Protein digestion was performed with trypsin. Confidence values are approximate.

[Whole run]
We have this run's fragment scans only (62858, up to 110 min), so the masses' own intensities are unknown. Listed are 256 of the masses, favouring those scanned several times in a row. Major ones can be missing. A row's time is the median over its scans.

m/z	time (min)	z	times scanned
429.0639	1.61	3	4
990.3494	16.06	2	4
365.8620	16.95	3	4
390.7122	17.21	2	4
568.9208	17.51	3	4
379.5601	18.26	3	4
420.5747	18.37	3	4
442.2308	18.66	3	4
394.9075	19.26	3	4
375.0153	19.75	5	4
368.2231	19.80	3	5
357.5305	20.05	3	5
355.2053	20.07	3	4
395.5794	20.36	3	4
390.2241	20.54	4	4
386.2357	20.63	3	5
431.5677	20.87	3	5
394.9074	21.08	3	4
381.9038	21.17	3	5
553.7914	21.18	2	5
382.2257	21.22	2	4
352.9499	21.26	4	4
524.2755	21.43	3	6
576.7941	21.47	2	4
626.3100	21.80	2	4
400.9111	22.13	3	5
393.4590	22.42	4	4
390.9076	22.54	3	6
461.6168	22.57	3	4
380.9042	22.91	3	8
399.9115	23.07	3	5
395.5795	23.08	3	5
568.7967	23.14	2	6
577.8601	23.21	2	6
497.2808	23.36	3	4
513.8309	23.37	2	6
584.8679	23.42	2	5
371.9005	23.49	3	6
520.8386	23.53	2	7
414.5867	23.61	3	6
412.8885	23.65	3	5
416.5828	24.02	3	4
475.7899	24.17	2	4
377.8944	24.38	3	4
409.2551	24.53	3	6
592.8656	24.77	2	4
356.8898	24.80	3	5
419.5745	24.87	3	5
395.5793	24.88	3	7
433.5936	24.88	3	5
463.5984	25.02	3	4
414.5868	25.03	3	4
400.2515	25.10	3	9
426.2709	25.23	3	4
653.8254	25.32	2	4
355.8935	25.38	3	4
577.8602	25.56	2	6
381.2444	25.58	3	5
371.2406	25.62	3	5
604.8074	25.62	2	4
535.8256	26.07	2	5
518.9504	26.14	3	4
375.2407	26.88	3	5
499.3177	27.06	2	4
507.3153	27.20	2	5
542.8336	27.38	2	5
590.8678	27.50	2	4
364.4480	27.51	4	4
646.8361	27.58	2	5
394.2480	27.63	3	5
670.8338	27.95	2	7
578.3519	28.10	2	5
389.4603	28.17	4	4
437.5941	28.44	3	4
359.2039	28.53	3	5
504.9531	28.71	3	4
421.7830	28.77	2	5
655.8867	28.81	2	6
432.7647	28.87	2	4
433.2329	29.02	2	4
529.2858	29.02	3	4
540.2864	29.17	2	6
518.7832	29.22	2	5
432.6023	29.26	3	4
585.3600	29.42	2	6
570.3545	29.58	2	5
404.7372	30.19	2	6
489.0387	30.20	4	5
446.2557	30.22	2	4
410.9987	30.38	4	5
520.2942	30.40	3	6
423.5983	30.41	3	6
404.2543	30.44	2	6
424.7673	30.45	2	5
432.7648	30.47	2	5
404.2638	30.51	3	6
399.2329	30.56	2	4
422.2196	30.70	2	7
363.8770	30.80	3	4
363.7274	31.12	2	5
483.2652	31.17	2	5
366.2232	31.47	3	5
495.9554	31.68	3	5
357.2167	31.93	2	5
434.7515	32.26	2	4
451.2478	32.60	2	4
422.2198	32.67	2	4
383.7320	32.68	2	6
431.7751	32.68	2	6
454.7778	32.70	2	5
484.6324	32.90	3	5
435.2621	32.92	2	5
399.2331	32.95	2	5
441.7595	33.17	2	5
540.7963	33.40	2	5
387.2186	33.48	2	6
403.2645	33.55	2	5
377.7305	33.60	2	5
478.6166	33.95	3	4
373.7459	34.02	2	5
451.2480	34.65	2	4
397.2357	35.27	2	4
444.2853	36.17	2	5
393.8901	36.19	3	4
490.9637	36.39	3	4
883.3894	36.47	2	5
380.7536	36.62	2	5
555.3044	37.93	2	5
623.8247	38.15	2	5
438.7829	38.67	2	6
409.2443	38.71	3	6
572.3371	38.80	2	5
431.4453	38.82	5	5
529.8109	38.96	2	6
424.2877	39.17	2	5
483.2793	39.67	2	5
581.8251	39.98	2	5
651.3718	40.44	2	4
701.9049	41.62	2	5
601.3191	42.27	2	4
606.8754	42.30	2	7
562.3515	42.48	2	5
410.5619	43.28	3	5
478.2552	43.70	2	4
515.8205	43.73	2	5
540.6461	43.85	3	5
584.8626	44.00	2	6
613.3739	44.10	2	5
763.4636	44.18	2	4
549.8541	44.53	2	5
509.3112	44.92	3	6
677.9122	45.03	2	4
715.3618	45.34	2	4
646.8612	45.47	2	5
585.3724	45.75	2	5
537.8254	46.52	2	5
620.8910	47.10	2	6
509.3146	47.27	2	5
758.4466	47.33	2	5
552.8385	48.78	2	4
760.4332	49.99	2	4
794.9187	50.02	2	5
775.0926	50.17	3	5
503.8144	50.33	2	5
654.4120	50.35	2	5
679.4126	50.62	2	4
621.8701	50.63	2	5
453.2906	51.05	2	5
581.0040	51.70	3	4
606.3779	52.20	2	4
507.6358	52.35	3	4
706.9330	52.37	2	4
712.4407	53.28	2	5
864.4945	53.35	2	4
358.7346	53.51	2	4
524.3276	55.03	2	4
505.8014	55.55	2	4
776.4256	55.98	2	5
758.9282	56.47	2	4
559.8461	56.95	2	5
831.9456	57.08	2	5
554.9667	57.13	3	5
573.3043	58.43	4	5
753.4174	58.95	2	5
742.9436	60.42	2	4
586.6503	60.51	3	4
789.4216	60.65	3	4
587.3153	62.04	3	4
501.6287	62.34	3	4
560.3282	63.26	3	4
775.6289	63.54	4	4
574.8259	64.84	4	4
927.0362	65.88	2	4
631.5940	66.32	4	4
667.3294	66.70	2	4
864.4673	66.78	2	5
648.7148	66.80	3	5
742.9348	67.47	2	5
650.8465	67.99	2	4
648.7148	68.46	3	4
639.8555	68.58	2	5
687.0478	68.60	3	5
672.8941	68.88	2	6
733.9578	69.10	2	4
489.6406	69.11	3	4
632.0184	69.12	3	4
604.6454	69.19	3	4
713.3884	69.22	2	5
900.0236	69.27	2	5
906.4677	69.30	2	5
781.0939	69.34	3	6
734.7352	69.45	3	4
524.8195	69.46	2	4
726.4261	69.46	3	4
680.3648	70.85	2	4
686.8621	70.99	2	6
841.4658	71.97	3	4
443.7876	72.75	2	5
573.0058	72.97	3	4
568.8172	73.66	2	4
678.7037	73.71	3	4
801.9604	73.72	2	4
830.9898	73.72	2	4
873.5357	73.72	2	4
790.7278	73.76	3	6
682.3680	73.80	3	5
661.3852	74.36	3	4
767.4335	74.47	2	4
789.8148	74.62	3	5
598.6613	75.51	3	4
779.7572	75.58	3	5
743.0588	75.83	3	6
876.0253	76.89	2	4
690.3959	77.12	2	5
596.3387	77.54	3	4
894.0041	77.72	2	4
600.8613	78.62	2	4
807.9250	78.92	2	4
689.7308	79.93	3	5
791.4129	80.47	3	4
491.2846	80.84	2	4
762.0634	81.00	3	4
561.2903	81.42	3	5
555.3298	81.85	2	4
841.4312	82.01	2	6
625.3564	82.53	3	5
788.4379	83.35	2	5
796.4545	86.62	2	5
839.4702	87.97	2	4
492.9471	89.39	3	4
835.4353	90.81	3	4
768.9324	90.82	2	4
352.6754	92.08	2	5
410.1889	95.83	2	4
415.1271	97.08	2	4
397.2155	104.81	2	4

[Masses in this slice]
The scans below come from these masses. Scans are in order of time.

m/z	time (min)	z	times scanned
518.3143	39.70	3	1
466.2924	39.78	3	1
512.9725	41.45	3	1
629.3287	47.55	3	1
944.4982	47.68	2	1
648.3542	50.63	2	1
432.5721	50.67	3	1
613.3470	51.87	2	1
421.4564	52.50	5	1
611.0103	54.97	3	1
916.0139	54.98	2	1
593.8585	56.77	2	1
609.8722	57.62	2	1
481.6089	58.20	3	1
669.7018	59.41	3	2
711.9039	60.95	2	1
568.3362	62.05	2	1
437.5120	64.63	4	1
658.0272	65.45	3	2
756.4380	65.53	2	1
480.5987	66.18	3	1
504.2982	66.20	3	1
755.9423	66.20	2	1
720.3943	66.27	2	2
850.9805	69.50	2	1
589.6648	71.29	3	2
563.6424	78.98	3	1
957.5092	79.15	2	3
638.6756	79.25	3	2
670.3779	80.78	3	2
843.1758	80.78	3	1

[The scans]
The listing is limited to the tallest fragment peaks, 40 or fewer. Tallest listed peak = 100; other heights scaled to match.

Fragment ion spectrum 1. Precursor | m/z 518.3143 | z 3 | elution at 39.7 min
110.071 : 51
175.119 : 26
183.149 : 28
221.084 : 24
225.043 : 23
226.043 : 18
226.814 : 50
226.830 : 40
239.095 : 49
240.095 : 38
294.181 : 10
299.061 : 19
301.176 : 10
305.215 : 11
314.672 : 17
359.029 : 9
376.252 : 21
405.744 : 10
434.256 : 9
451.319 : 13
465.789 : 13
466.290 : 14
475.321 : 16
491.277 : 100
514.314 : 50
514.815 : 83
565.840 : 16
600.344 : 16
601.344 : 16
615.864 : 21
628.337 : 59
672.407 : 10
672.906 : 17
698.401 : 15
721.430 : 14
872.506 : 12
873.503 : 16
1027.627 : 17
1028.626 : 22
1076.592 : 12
Fragment annotation: no ion series assigned
Interpretation: unidentified

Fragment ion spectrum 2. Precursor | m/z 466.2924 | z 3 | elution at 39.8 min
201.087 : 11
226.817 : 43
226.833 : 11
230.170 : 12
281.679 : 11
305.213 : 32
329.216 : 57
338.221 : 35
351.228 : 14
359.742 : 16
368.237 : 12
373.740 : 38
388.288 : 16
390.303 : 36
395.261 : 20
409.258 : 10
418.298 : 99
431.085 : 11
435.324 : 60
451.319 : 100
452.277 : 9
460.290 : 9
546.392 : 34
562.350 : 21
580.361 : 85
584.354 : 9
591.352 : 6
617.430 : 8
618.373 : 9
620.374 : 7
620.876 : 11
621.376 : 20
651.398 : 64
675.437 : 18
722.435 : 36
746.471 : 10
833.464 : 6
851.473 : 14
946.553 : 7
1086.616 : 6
Fragment annotation:
- EA internal, 201.087
- y2-18^2+, 281.679
- tag ion, 305.213
- b3-18^2+, 329.216
- b3^2+, 338.221
- b4^2+, 373.740
- b5^2+, 409.258
- y1, 451.319
- p-18^3+, 460.290
- b2, 546.392
- y2-18, 562.350
- y2, 580.361
- y3, 651.398
- b3, 675.437
- y4, 722.435
- b4, 746.471
- y5-18, 833.464
- y5, 851.473
- b6, 946.553
Interpretation: LK[+304.2071]EAAEK[+304.2071] (very high, 98%)

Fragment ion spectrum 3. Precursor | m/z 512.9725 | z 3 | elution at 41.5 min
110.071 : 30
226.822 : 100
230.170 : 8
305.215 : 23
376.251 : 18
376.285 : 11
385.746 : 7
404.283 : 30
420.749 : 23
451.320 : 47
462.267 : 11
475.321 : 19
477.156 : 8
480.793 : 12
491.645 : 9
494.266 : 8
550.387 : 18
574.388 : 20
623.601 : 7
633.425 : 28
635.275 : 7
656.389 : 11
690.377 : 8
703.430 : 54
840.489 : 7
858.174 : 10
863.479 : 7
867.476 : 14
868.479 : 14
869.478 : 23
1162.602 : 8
Fragment annotation:
- imm(H), 110.071
- tag ion, 305.215
- b1, 376.251
- b5^2+, 420.749
- y1, 451.320
- b2, 475.321
- b6^2+, 494.266
- y2, 550.387
- b3, 574.388
- y3-64, 633.425
- b4, 703.430
- b5, 840.489
Interpretation: [+304.2071]-AVVEHM[+15.9949]VK[+304.2071] (very high, 99%)

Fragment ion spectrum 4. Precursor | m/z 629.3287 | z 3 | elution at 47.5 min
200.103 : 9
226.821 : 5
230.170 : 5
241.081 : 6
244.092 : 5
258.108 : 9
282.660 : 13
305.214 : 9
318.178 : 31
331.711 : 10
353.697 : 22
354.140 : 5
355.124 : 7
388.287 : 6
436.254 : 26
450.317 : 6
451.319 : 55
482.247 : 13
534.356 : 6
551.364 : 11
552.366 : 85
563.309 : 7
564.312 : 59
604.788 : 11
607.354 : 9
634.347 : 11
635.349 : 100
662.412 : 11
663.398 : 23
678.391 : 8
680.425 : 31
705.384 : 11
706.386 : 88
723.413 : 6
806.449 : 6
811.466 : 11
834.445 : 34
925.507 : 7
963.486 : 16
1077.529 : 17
Fragment annotation: no ion series assigned
Interpretation: unknown

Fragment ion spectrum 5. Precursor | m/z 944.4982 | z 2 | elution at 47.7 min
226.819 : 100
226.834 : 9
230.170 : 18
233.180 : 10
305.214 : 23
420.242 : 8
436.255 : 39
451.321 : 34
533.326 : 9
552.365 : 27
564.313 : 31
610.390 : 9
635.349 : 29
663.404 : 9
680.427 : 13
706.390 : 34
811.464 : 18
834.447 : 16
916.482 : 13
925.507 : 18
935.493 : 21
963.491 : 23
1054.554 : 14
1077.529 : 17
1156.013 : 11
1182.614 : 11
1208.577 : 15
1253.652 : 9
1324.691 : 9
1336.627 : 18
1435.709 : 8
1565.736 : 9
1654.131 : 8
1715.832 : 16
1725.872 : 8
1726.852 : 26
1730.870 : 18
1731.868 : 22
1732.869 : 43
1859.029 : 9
Fragment annotation:
- tag ion, 305.214
- b1, 436.255
- y1, 451.321
- y2, 552.365
- b2, 564.313
- b3, 635.349
- y3-17, 663.404
- y3, 680.427
- b4, 706.390
- y4, 811.464
- b5, 834.447
- y5, 925.507
- p-18^2+, 935.493
- b6, 963.491
- y6, 1054.554
- b7, 1077.529
- y7, 1182.614
- b8, 1208.577
- y8, 1253.652
- y9, 1324.691
- b9, 1336.627
- y10-17, 1435.709
Interpretation: [+304.2071]-MQAAQENMQTK[+304.2071] (very high, 99%)

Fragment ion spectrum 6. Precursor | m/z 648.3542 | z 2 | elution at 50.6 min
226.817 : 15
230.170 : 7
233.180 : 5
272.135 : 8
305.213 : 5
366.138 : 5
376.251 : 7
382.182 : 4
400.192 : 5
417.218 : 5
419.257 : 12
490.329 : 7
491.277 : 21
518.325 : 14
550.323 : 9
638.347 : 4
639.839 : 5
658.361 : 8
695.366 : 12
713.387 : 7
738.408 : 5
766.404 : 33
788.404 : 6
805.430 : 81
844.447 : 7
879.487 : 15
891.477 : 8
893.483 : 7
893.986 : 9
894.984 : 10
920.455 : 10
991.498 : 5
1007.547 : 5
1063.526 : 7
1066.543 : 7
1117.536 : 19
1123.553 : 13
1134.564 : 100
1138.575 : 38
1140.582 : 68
Fragment annotation:
- y2-17, 272.135
- tag ion, 305.213
- b1, 376.251
- y3-17, 400.192
- y3, 417.218
- b2, 491.277
- b3, 638.347
- p-17^2+, 639.839
- y6, 658.361
- b4, 695.366
- a5, 738.408
- b5, 766.404
- y7-17, 788.404
- y7, 805.430
- b6, 879.487
- y8, 920.455
- b7, 1007.547
Interpretation: [+304.2071]-ADFGAIQNR (very high, 99%)

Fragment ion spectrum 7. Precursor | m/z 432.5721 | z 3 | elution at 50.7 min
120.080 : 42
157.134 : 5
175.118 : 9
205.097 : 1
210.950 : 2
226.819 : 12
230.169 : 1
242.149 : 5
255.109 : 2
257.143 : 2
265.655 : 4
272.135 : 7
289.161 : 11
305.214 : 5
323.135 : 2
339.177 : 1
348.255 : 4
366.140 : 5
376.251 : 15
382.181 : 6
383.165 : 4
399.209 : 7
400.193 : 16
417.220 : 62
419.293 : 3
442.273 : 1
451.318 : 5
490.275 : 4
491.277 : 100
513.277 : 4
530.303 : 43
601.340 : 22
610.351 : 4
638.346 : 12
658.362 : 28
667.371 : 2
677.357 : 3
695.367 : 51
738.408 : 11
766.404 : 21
The same neutral mass as scan 6, in a different charge state and at about the same time. Recurring here: that scan's b1, b2, b3, b4, b5, y3 and y6.
Fragment annotation:
- imm(F), 120.080
- y1, 175.118
- FG internal, 205.097
- IQ internal, 242.149
- y4-17^2+, 257.143
- y4^2+, 265.655
- y2-17, 272.135
- y2, 289.161
- tag ion, 305.214
- a1, 348.255
- b1, 376.251
- y3-18, 399.209
- y3-17, 400.193
- y3, 417.220
- b2, 491.277
- y4-17, 513.277
- y4, 530.303
- y5, 601.340
- a3, 610.351
- b3, 638.346
- y6, 658.362
- a4, 667.371
- b4-18, 677.357
- b4, 695.367
- a5, 738.408
- b5, 766.404
Interpretation: [+304.2071]-ADFGAIQNR (very high, 99%)

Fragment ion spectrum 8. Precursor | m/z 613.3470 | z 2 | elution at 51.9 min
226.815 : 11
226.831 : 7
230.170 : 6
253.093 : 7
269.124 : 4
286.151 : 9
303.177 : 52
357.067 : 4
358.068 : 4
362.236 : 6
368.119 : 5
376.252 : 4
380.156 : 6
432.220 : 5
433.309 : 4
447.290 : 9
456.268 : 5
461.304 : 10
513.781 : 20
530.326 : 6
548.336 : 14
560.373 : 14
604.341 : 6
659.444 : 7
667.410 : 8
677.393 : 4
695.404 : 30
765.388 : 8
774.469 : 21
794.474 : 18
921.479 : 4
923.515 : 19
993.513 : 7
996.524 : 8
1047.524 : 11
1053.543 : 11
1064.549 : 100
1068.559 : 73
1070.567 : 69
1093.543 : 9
Fragment annotation:
- y2-17, 286.151
- y2, 303.177
- b1, 362.236
- y3, 432.220
- a2, 433.309
- b2, 461.304
- b3-18, 530.326
- b3, 548.336
- p-18^2+, 604.341
- a4, 667.410
- b4-18, 677.393
- b4, 695.404
- y6, 765.388
- b5, 794.474
- b6, 923.515
Interpretation: [+304.2071]-GVSFVEQR (very high, 99%)

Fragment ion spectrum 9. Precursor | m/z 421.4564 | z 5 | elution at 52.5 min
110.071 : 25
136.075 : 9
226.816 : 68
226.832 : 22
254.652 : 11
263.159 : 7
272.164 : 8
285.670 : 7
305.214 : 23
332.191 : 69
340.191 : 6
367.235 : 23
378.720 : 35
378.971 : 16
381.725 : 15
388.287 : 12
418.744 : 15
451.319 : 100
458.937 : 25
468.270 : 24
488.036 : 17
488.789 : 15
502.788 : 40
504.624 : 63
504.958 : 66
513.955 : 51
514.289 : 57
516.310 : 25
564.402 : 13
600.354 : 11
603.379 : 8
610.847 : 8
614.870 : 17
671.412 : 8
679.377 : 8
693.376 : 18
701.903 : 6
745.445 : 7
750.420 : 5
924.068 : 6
Fragment annotation:
- imm(H), 110.071
- tag ion, 305.214
- b3^2+, 332.191
- y6^3+, 367.235
- b4^2+, 381.725
- y1, 451.319
- b9^3+, 468.270
- b6^2+, 502.788
- b10^3+, 513.955
- b10^3+ isotope, 514.289
- y2, 564.402
- y7^2+, 614.870
- y8^2+, 671.412
- b9^2+, 701.903
Interpretation: [+304.2071]-RSDVIEIREHLK[+304.2071] (very high, 99%)

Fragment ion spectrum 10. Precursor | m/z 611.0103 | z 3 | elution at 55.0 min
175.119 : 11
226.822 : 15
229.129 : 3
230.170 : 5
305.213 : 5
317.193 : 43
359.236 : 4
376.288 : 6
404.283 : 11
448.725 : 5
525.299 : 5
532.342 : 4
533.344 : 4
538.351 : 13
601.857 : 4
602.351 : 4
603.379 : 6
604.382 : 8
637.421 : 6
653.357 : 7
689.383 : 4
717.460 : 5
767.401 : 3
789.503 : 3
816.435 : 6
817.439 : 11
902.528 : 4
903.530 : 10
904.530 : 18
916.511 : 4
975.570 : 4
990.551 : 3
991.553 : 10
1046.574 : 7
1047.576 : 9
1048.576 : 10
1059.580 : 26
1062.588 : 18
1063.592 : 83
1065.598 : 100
Fragment annotation:
- tag ion, 305.213
- b2, 525.299
- y2, 538.351
- y3, 637.421
- b3, 653.357
- b4, 767.401
Interpretation: [+304.2071]-GYQNEANLVSK[+304.2071] (high, 90%)

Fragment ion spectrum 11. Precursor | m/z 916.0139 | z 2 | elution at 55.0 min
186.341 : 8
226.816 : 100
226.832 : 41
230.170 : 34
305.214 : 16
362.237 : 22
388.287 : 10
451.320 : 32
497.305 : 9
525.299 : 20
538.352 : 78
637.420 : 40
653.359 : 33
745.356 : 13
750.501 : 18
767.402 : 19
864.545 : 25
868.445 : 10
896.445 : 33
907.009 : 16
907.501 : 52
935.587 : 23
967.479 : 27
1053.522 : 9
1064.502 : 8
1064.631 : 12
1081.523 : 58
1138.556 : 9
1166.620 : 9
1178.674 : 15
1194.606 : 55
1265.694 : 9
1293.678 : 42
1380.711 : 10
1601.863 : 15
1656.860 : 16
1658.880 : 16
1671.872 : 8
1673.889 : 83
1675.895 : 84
Same neutral mass as scan 10, in a different charge state and at about the same time. Recurring here: that scan's b2, b3, b4, y2 and y3.
Fragment annotation:
- tag ion, 305.214
- b1, 362.237
- y1, 451.320
- a2, 497.305
- b2, 525.299
- y2, 538.352
- y3, 637.420
- b3, 653.359
- y4, 750.501
- b4, 767.402
- y5, 864.545
- a5, 868.445
- b5, 896.445
- p-18^2+, 907.009
- p-17^2+, 907.501
- y6, 935.587
- b6, 967.479
- b7-17, 1064.502
- y7, 1064.631
- b7, 1081.523
- a8, 1166.620
- y8, 1178.674
- b8, 1194.606
- b9, 1293.678
- b10, 1380.711
Interpretation: [+304.2071]-GYQNEANLVSK[+304.2071] (very high, 99%)

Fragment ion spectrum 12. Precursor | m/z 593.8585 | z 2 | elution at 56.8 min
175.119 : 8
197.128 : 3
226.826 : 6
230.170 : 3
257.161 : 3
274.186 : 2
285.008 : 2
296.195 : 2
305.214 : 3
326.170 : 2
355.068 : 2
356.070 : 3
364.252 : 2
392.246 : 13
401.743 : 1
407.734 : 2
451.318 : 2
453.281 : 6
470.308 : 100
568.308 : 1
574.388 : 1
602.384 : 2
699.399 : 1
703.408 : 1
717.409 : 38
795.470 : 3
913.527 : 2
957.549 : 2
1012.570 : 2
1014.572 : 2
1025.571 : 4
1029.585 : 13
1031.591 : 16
Fragment annotation:
- y1, 175.119
- PV internal, 197.128
- y2-17, 257.161
- y2, 274.186
- PVV internal, 296.195
- tag ion, 305.214
- PLD internal, 326.170
- a1, 364.252
- b1, 392.246
- y4-17, 453.281
- y4, 470.308
- y5-17, 568.308
- a3, 574.388
- b3, 602.384
- b4-18, 699.399
- b4, 717.409
- y7, 795.470
- b6, 913.527
Interpretation: [+304.2071]-SPLDPVVR (very high, 99%)

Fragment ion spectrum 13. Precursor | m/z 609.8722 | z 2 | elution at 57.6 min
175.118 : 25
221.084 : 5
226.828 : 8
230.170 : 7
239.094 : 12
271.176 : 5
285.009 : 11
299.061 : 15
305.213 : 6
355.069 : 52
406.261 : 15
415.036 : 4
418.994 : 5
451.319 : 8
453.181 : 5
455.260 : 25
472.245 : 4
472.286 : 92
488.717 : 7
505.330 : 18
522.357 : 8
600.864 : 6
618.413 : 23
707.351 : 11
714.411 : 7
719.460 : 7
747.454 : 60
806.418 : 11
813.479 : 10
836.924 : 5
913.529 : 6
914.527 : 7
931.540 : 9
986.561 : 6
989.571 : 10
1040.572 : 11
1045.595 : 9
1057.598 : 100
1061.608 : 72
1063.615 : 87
Fragment annotation:
- y1, 175.118
- y2-17, 271.176
- tag ion, 305.213
- b1, 406.261
- y4-17, 455.260
- y4, 472.286
- b2, 505.330
- p-18^2+, 600.864
- b3, 618.413
- y6, 714.411
- a4, 719.460
- b4, 747.454
- y7, 813.479
- b6-18, 913.529
- b6, 931.540
Interpretation: [+304.2071]-TVLEPSLR (very high, 99%)

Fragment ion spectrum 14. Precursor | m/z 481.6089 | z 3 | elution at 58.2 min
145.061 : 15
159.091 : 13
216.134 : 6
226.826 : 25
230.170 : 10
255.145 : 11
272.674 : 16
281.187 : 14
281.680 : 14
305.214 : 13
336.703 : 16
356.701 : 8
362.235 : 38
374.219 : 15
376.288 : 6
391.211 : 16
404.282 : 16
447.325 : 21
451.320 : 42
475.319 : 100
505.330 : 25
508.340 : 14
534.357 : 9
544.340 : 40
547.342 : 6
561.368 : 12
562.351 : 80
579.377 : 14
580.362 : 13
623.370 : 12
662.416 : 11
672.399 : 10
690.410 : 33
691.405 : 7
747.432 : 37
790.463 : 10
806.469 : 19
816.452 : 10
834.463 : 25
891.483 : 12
Fragment annotation:
- imm(W), 159.091
- tag ion, 305.214
- a1, 376.288
- b1, 404.282
- y1, 451.320
- b2, 505.330
- y2, 508.340
- y3, 623.370
- b3, 691.405
Interpretation: [+304.2071]-VTWEDGK[+304.2071] (very high, 98%)

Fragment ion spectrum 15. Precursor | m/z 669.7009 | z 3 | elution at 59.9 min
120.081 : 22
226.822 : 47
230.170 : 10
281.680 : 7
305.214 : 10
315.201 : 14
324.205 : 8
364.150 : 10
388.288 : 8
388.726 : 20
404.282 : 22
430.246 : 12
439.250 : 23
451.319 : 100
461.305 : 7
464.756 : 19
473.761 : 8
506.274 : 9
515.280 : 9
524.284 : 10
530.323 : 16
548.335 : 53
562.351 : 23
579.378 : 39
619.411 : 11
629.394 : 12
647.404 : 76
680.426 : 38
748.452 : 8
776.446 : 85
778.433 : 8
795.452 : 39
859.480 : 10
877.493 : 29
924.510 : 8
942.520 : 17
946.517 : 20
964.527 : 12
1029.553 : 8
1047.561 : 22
Fragment annotation:
- imm(F), 120.081
- y2-17^2+, 281.680
- tag ion, 305.214
- TFD internal, 364.150
- b1, 404.282
- y1, 451.319
- b2, 461.305
- b3-18, 530.323
- b3, 548.335
- y2-17, 562.351
- y2, 579.378
- a4, 619.411
- b4-18, 629.394
- b4, 647.404
- y3, 680.426
- a5, 748.452
- b5, 776.446
- y4-17, 778.433
- y4, 795.452
- b6-18, 859.480
- b6, 877.493
- y5-18, 924.510
- y5, 942.520
- b7-18, 946.517
- b7, 964.527
- b8-18, 1047.561
Interpretation: [+304.2071]-VGSVETSTFDTQK[+304.2071] (very high, 99%)

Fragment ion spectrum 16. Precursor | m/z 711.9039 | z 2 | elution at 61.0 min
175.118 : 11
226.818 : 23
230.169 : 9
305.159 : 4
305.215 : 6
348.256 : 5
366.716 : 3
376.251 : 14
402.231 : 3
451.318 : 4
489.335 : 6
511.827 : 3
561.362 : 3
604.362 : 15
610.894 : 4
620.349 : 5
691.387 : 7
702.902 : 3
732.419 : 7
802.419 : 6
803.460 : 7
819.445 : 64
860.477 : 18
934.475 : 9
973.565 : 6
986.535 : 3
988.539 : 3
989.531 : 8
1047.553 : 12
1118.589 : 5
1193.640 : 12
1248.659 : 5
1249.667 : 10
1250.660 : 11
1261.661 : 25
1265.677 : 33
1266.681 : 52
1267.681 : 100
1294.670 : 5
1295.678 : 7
Fragment annotation:
- y1, 175.118
- y2-17, 305.159
- tag ion, 305.215
- a1, 348.256
- b1, 376.251
- b2, 489.335
- b3, 604.362
- y5, 620.349
- y6, 691.387
- p-18^2+, 702.902
- b4, 732.419
- y7-17, 802.419
- b5, 803.460
- y7, 819.445
- b6, 860.477
- y8, 934.475
- b7, 973.565
- y9, 1047.553
Interpretation: [+304.2071]-AIDQAGIQFR (very high, 99%)

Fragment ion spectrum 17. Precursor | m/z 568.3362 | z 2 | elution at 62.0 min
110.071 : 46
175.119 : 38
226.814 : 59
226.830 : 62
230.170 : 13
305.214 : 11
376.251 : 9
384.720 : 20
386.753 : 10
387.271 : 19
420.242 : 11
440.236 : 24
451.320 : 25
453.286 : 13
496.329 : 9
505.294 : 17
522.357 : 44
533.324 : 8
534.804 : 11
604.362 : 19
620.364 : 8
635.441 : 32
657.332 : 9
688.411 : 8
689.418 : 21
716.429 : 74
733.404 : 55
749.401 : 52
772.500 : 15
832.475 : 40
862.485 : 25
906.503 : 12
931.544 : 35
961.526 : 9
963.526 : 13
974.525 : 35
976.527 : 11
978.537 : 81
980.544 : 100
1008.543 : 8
Fragment annotation:
- y1, 175.119
- tag ion, 305.214
- y3, 387.271
- b1, 420.242
- b2, 533.324
- b3, 620.364
- y6, 716.429
- b4, 749.401
- b5, 862.485
Interpretation: [+304.2071]-DISELVR (very high, 98%)
Probably co-isolated: [+304.2071]-AEVEVVHLAK[+304.2071]/3 at m/z 568.35, with y1 451.320, b2 505.294, y2 522.357, b3 604.362, y3 635.441, b4 733.404, y4 772.500, b5 832.475, b6 931.544

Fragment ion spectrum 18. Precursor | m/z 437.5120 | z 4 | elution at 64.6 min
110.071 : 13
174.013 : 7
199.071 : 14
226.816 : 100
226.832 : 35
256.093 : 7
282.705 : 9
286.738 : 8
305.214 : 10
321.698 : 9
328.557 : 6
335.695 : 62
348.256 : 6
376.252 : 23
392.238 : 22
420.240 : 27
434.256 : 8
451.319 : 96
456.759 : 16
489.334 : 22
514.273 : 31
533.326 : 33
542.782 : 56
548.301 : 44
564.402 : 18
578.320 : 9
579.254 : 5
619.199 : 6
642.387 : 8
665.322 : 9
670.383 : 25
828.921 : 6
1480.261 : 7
Fragment annotation:
- imm(H), 110.071
- y2^2+, 282.705
- tag ion, 305.214
- b3^2+, 335.695
- b4^2+, 392.238
- b1, 420.240
- y1, 451.319
- b5^2+, 456.759
- b6^2+, 514.273
- b2, 533.326
- b7^2+, 542.782
- y2, 564.402
- a3, 642.387
- b3, 670.383
Interpretation: [+304.2071]-DLHLEDGVIK[+304.2071] (very high, 99%)

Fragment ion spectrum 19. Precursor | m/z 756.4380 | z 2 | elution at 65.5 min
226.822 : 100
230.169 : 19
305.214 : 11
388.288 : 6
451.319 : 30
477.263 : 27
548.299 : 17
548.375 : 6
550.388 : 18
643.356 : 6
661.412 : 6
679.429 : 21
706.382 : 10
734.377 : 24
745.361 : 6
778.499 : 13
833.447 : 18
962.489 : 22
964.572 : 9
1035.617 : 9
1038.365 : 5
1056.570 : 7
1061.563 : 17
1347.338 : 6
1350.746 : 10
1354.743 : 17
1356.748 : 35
Fragment annotation:
- tag ion, 305.214
- y1, 451.319
- b2, 477.263
- b3, 548.299
- y2, 550.388
- y3, 679.429
- a4, 706.382
- b4, 734.377
- y4, 778.499
- b5, 833.447
- b6, 962.489
- y5, 964.572
- y6, 1035.617
- b7, 1061.563
Interpretation: [+304.2071]-GDAWVEVK[+304.2071] (very high, 99%)

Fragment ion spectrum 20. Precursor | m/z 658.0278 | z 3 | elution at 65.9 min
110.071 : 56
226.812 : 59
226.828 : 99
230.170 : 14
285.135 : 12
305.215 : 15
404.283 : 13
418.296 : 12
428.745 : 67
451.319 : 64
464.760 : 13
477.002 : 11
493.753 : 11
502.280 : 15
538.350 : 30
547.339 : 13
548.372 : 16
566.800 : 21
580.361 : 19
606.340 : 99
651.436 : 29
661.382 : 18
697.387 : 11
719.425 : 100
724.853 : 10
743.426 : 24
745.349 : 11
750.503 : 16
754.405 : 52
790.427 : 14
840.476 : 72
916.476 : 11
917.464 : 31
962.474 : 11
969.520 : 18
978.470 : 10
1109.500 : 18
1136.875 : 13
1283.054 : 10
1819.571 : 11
Fragment annotation:
- imm(H), 110.071
- HF internal, 285.135
- tag ion, 305.215
- b1, 404.283
- b5^2+, 428.745
- y1, 451.319
- b6^2+, 502.280
- b7^2+, 566.800
- y2, 580.361
- b3, 606.340
- b4, 719.425
- y3, 743.426
- y4, 840.476
- y5, 969.520
Interpretation: [+304.2071]-VSDIHFEPYEK[+304.2071] (very high, 99%)
Probably co-isolated: [+304.2071]-IENENGM[+15.9949]IVLSK[+304.2071]/3 at m/z 657.71, with y2 538.350, b2 547.339, y3 651.436, b3 661.382, y4 750.503, b4 790.427

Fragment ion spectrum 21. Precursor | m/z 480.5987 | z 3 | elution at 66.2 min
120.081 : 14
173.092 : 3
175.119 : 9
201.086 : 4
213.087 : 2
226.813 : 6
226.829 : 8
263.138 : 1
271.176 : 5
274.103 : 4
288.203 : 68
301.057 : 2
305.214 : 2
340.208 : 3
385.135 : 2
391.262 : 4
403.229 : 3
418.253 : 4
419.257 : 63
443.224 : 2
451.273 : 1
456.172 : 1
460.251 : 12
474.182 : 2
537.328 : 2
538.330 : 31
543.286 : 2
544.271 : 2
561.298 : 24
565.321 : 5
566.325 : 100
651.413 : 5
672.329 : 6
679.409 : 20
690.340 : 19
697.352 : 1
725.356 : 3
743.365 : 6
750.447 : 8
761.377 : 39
Fragment annotation:
- imm(F), 120.081
- AE-28 internal, 173.092
- y1, 175.119
- AE internal, 201.086
- y2-17, 271.176
- TGD internal, 274.103
- y2, 288.203
- tag ion, 305.214
- a1, 391.262
- y3, 403.229
- b1, 419.257
- y4-17, 443.224
- y4, 460.251
- a2, 538.330
- y5-18, 543.286
- y5-17, 544.271
- y5, 561.298
- b2, 566.325
- a3, 651.413
- y6-18, 672.329
- b3, 679.409
- y6, 690.340
- y7-18, 743.365
- b4, 750.447
- y7, 761.377
Interpretation: [+304.2071]-NFLAETGDIR (very high, 99%)

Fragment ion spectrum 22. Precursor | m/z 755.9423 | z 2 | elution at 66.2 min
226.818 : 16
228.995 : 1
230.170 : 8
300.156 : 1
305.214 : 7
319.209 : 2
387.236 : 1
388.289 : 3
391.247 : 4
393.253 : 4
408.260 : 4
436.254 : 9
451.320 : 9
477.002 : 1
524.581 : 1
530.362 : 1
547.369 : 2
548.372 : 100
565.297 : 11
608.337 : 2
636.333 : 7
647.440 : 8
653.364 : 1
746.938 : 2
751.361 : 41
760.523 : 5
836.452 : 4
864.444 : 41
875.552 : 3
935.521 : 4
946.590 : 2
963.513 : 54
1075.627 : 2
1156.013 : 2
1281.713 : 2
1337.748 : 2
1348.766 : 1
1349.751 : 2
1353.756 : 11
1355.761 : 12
Fragment annotation:
- ADL internal, 300.156
- tag ion, 305.214
- a1, 408.260
- b1, 436.254
- y1, 451.320
- y2-18, 530.362
- y2, 548.372
- b2, 565.297
- a3, 608.337
- b3, 636.333
- y3, 647.440
- p-18^2+, 746.938
- b4, 751.361
- y4, 760.523
- a5, 836.452
- b5, 864.444
- y5, 875.552
- a6, 935.521
- y6, 946.590
- b6, 963.513
- y7, 1075.627
Interpretation: [+304.2071]-MEADLVPK[+304.2071] (very high, 99%)

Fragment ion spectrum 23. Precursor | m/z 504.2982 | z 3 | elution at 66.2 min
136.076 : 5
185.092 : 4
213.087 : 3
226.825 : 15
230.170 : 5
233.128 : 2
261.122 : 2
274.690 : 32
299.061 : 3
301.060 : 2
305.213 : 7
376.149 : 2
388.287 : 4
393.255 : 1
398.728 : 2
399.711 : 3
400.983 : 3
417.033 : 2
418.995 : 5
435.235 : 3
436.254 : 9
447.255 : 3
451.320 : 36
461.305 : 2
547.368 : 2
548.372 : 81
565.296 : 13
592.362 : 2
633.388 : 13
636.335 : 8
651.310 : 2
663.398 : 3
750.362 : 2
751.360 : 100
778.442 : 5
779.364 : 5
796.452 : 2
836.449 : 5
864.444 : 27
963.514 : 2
The same neutral mass as scan 22, at another charge and at about the same time. The peaks in common include scan 22's b1, b2, b3, b4, b5, b6, y1 and y2.
Fragment annotation:
- y2^2+, 274.690
- tag ion, 305.213
- b1, 436.254
- y1, 451.320
- y2, 548.372
- b2, 565.296
- b3, 636.335
- b4, 751.360
- a5, 836.449
- b5, 864.444
- b6, 963.514
Interpretation: [+304.2071]-MEADLVPK[+304.2071] (very high, 99%)

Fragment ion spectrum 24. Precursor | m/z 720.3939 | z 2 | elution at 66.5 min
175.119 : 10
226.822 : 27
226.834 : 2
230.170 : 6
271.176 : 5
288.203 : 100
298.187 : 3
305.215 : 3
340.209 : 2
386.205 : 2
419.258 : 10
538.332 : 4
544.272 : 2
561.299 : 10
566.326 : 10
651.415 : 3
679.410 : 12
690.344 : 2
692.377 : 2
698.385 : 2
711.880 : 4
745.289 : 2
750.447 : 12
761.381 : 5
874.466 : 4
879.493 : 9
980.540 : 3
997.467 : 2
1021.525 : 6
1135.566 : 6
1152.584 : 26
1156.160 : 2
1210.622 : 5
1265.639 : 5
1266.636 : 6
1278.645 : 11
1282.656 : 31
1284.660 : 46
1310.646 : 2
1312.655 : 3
The same neutral mass as scan 21, in a different charge state and at about the same time. The peaks in common include scan 21's b2, b3, b4, y1, y2, y5, y6 and y7.
Fragment annotation:
- y1, 175.119
- y2-17, 271.176
- y2, 288.203
- tag ion, 305.215
- y3-17, 386.205
- b1, 419.258
- a2, 538.332
- y5-17, 544.272
- y5, 561.299
- b2, 566.326
- a3, 651.415
- b3, 679.410
- y6, 690.344
- p-17^2+, 711.880
- b4, 750.447
- y7, 761.381
- y8, 874.466
- b5, 879.493
- b6, 980.540
- y9, 1021.525
- b8-17, 1135.566
- b8, 1152.584
Interpretation: [+304.2071]-NFLAETGDIR (very high, 99%)

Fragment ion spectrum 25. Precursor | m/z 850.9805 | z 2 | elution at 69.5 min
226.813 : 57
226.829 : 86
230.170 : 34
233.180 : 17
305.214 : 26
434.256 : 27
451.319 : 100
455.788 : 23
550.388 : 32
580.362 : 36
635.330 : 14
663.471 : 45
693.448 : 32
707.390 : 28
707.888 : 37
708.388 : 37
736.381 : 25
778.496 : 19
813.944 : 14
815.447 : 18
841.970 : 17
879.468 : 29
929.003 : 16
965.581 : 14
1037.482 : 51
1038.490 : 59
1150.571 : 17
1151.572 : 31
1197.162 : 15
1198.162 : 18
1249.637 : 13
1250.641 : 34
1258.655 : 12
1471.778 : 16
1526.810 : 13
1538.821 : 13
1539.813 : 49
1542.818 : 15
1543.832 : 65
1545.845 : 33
Fragment annotation:
- tag ion, 305.214
- b1, 434.256
- y1, 451.319
- y2, 550.388
- b3, 635.330
- y3, 663.471
- a4, 708.388
- b4, 736.381
- y4, 778.496
- p-17^2+, 841.970
- b6, 1037.482
- b6 isotope, 1038.490
- b7, 1150.571
- b7 isotope, 1151.572
- b8, 1249.637
- b8 isotope, 1250.641
Interpretation: [+304.2071]-ENSTWDLVK[+304.2071] via the M+1 peak (very high, 99%)

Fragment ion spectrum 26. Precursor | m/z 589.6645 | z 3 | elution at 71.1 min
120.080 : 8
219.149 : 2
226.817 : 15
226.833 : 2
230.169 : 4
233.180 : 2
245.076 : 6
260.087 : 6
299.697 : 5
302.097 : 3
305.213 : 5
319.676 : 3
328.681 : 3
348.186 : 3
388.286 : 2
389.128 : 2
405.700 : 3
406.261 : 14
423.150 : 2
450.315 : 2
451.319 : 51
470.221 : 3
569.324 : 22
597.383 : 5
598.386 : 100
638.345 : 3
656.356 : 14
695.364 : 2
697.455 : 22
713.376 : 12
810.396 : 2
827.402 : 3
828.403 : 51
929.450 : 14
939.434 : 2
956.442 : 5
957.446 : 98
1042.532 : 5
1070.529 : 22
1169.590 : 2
Fragment annotation:
- imm(F), 120.080
- DE internal, 245.076
- SGD internal, 260.087
- y2^2+, 299.697
- GDE internal, 302.097
- tag ion, 305.213
- SGDE internal, 389.128
- b1, 406.261
- YSGD internal, 423.150
- y1, 451.319
- b2, 569.324
- y2, 598.386
- b3-18, 638.345
- b3, 656.356
- b4-18, 695.364
- y3, 697.455
- b4, 713.376
- b5-18, 810.396
- b5, 828.403
- a6, 929.450
- b6-18, 939.434
- b6, 957.446
- a7, 1042.532
- b7, 1070.529
- b8, 1169.590
Interpretation: [+304.2071]-TYSGDELVFK[+304.2071] (very high, 99%)

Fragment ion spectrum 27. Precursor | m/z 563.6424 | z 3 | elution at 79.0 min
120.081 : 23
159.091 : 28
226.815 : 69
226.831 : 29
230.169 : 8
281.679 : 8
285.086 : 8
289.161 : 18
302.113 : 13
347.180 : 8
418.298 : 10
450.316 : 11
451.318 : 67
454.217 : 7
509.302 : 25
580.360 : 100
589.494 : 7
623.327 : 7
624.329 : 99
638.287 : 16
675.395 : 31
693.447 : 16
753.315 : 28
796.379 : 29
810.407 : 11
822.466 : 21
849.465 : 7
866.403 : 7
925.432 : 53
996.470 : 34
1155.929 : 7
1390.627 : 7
Fragment annotation:
- imm(F), 120.081
- imm(W), 159.091
- y2-18^2+, 281.679
- DW internal, 302.113
- y1, 451.318
- b2, 509.302
- y2, 580.360
- b3, 624.329
- y3, 693.447
- b4, 810.407
- b5, 925.432
- b6, 996.470
Interpretation: [+304.2071]-GFDWDAIEK[+304.2071] (very high, 99%)

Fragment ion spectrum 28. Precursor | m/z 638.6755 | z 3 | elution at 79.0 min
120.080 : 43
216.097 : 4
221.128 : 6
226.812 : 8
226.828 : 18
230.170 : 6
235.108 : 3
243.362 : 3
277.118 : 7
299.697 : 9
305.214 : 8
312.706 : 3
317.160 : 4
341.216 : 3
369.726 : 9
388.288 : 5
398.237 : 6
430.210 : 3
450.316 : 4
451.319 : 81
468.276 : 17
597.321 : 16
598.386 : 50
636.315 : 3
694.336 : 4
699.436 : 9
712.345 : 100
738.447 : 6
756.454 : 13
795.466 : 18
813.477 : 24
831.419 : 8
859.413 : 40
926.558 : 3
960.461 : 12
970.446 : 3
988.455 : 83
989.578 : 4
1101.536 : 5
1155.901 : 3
Fragment annotation:
- imm(F), 120.080
- GGT internal, 216.097
- FE internal, 277.118
- y2^2+, 299.697
- tag ion, 305.214
- y3-18^2+, 341.216
- y4-18^2+, 369.726
- y5-18^2+, 398.237
- y1, 451.319
- b1, 468.276
- b2, 597.321
- y2, 598.386
- b3-18, 694.336
- y3, 699.436
- b3, 712.345
- y4-18, 738.447
- y4, 756.454
- y5-18, 795.466
- y5, 813.477
- a4, 831.419
- b4, 859.413
- y6, 926.558
- a5, 960.461
- b5-18, 970.446
- b5, 988.455
- b6, 1101.536
Interpretation: [+304.2071]-YEDFELGGTFK[+304.2071] (very high, 99%)

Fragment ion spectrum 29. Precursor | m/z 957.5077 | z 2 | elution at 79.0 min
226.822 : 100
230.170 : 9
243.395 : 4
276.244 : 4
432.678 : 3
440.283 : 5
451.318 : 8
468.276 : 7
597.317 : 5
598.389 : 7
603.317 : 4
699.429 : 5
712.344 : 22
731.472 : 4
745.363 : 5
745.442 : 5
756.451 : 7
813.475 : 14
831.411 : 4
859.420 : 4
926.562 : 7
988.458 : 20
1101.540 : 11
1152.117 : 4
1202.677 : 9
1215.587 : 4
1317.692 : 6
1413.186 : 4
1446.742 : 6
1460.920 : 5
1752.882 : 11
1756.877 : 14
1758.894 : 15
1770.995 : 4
The same neutral mass as scan 28, in a different charge state and at about the same time. Shared peaks include that scan's b5, b6, y1, y2, y3, y4, y5 and y6.
Fragment annotation:
- a1, 440.283
- y1, 451.318
- b1, 468.276
- b2, 597.317
- y2, 598.389
- y3, 699.429
- b3, 712.344
- y4, 756.451
- y5, 813.475
- b4, 859.420
- y6, 926.562
- b5, 988.458
- b6, 1101.540
- y8, 1202.677
- b8, 1215.587
- y9, 1317.692
- y10, 1446.742
Interpretation: [+304.2071]-YEDFELGGTFK[+304.2071] (very high, 99%)

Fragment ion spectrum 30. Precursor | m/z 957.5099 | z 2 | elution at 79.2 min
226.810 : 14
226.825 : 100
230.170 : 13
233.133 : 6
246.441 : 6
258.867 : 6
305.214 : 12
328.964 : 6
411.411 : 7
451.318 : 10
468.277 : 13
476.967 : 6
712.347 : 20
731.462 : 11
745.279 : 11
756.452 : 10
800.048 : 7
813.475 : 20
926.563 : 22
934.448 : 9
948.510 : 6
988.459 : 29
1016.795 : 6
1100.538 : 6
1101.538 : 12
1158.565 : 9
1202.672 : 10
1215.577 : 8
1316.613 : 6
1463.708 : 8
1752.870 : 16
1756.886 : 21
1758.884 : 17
The same neutral mass as scan 28, in a different charge state and at about the same time. Shared peaks include that scan's b1, b3, b5, b6, y1, y4, y5 and y6.
Fragment annotation:
- tag ion, 305.214
- y1, 451.318
- b1, 468.277
- b3, 712.347
- y4, 756.452
- y5, 813.475
- y6, 926.563
- p-18^2+, 948.510
- b5, 988.459
- b6, 1101.538
- b7, 1158.565
- y8, 1202.672
- b8, 1215.577
- b9, 1316.613
- b10, 1463.708
Interpretation: [+304.2071]-YEDFELGGTFK[+304.2071] (very high, 99%)

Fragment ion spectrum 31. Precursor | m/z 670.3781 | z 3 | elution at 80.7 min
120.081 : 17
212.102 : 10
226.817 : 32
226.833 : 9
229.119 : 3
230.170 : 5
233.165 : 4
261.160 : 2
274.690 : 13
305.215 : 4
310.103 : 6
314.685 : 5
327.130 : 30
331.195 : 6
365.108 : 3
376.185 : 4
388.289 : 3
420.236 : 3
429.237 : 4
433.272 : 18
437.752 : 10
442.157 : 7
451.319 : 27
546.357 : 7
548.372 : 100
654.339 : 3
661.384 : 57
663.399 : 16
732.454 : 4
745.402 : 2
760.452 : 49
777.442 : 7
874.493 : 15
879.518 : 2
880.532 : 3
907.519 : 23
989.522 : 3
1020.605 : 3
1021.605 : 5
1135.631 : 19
Fragment annotation:
- imm(F), 120.081
- PN internal, 212.102
- LD internal, 229.119
- FL-28 internal, 233.165
- FL internal, 261.160
- y2^2+, 274.690
- tag ion, 305.215
- DPN internal, 327.130
- FLD internal, 376.185
- y5-17^2+, 429.237
- b1, 433.272
- y5^2+, 437.752
- DPND internal, 442.157
- y1, 451.319
- b2, 546.357
- y2, 548.372
- b3, 661.384
- y3, 663.399
- a4, 732.454
- b4, 760.452
- y4, 777.442
- y5, 874.493
- b5, 907.519
- y6, 989.522
- b6, 1020.605
- b7, 1135.631
Interpretation: [+304.2071]-QLDVFLDPNDPK[+304.2071] (very high, 99%)

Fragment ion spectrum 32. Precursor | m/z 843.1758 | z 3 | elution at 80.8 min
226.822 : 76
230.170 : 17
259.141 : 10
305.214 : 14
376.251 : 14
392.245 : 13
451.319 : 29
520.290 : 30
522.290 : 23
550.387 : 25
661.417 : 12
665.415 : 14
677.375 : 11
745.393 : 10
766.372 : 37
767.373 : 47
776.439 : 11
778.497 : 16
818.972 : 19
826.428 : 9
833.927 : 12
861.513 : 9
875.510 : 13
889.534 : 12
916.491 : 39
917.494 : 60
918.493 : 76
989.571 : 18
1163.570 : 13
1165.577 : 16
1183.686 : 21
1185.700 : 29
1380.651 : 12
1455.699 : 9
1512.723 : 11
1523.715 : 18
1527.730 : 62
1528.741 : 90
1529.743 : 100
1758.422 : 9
Fragment annotation:
- tag ion, 305.214
- b1, 376.251
- y1, 451.319
- y2, 550.387
- b7^2+, 661.417
- y3, 665.415
- b4, 677.375
- b5, 776.439
- y4, 778.497
- b10^2+, 818.972
- b11^2+, 875.510
- b6, 889.534
- b13^2+, 989.571
Interpretation: [+304.2071]-AVSDVLK[+304.2071]EGEIIDVK[+304.2071] (very high, 99%)

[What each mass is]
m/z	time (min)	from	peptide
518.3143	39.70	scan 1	unknown
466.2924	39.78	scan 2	LK[+304.2071]EAAEK[+304.2071]
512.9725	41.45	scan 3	[+304.2071]-AVVEHM[+15.9949]VK[+304.2071]
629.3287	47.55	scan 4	unknown
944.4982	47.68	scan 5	[+304.2071]-MQAAQENMQTK[+304.2071]
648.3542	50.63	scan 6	[+304.2071]-ADFGAIQNR
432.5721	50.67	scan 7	[+304.2071]-ADFGAIQNR
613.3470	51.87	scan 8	[+304.2071]-GVSFVEQR
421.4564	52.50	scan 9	[+304.2071]-RSDVIEIREHLK[+304.2071]
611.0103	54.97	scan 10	[+304.2071]-GYQNEANLVSK[+304.2071]
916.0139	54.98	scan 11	[+304.2071]-GYQNEANLVSK[+304.2071]
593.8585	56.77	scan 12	[+304.2071]-SPLDPVVR
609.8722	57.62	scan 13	[+304.2071]-TVLEPSLR
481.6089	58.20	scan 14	[+304.2071]-VTWEDGK[+304.2071]
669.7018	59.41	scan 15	[+304.2071]-VGSVETSTFDTQK[+304.2071]
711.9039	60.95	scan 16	[+304.2071]-AIDQAGIQFR
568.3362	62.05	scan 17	[+304.2071]-DISELVR
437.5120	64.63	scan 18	[+304.2071]-DLHLEDGVIK[+304.2071]
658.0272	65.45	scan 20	[+304.2071]-VSDIHFEPYEK[+304.2071]
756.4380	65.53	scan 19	[+304.2071]-GDAWVEVK[+304.2071]
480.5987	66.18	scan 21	[+304.2071]-NFLAETGDIR
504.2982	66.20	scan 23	[+304.2071]-MEADLVPK[+304.2071]
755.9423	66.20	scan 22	[+304.2071]-MEADLVPK[+304.2071]
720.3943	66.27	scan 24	[+304.2071]-NFLAETGDIR
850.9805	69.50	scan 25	[+304.2071]-ENSTWDLVK[+304.2071] via the M+1 peak
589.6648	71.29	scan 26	[+304.2071]-TYSGDELVFK[+304.2071]
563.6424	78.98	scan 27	[+304.2071]-GFDWDAIEK[+304.2071]
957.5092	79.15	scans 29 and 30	[+304.2071]-YEDFELGGTFK[+304.2071]
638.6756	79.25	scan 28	[+304.2071]-YEDFELGGTFK[+304.2071]
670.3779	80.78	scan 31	[+304.2071]-QLDVFLDPNDPK[+304.2071]
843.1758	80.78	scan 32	[+304.2071]-AVSDVLK[+304.2071]EGEIIDVK[+304.2071]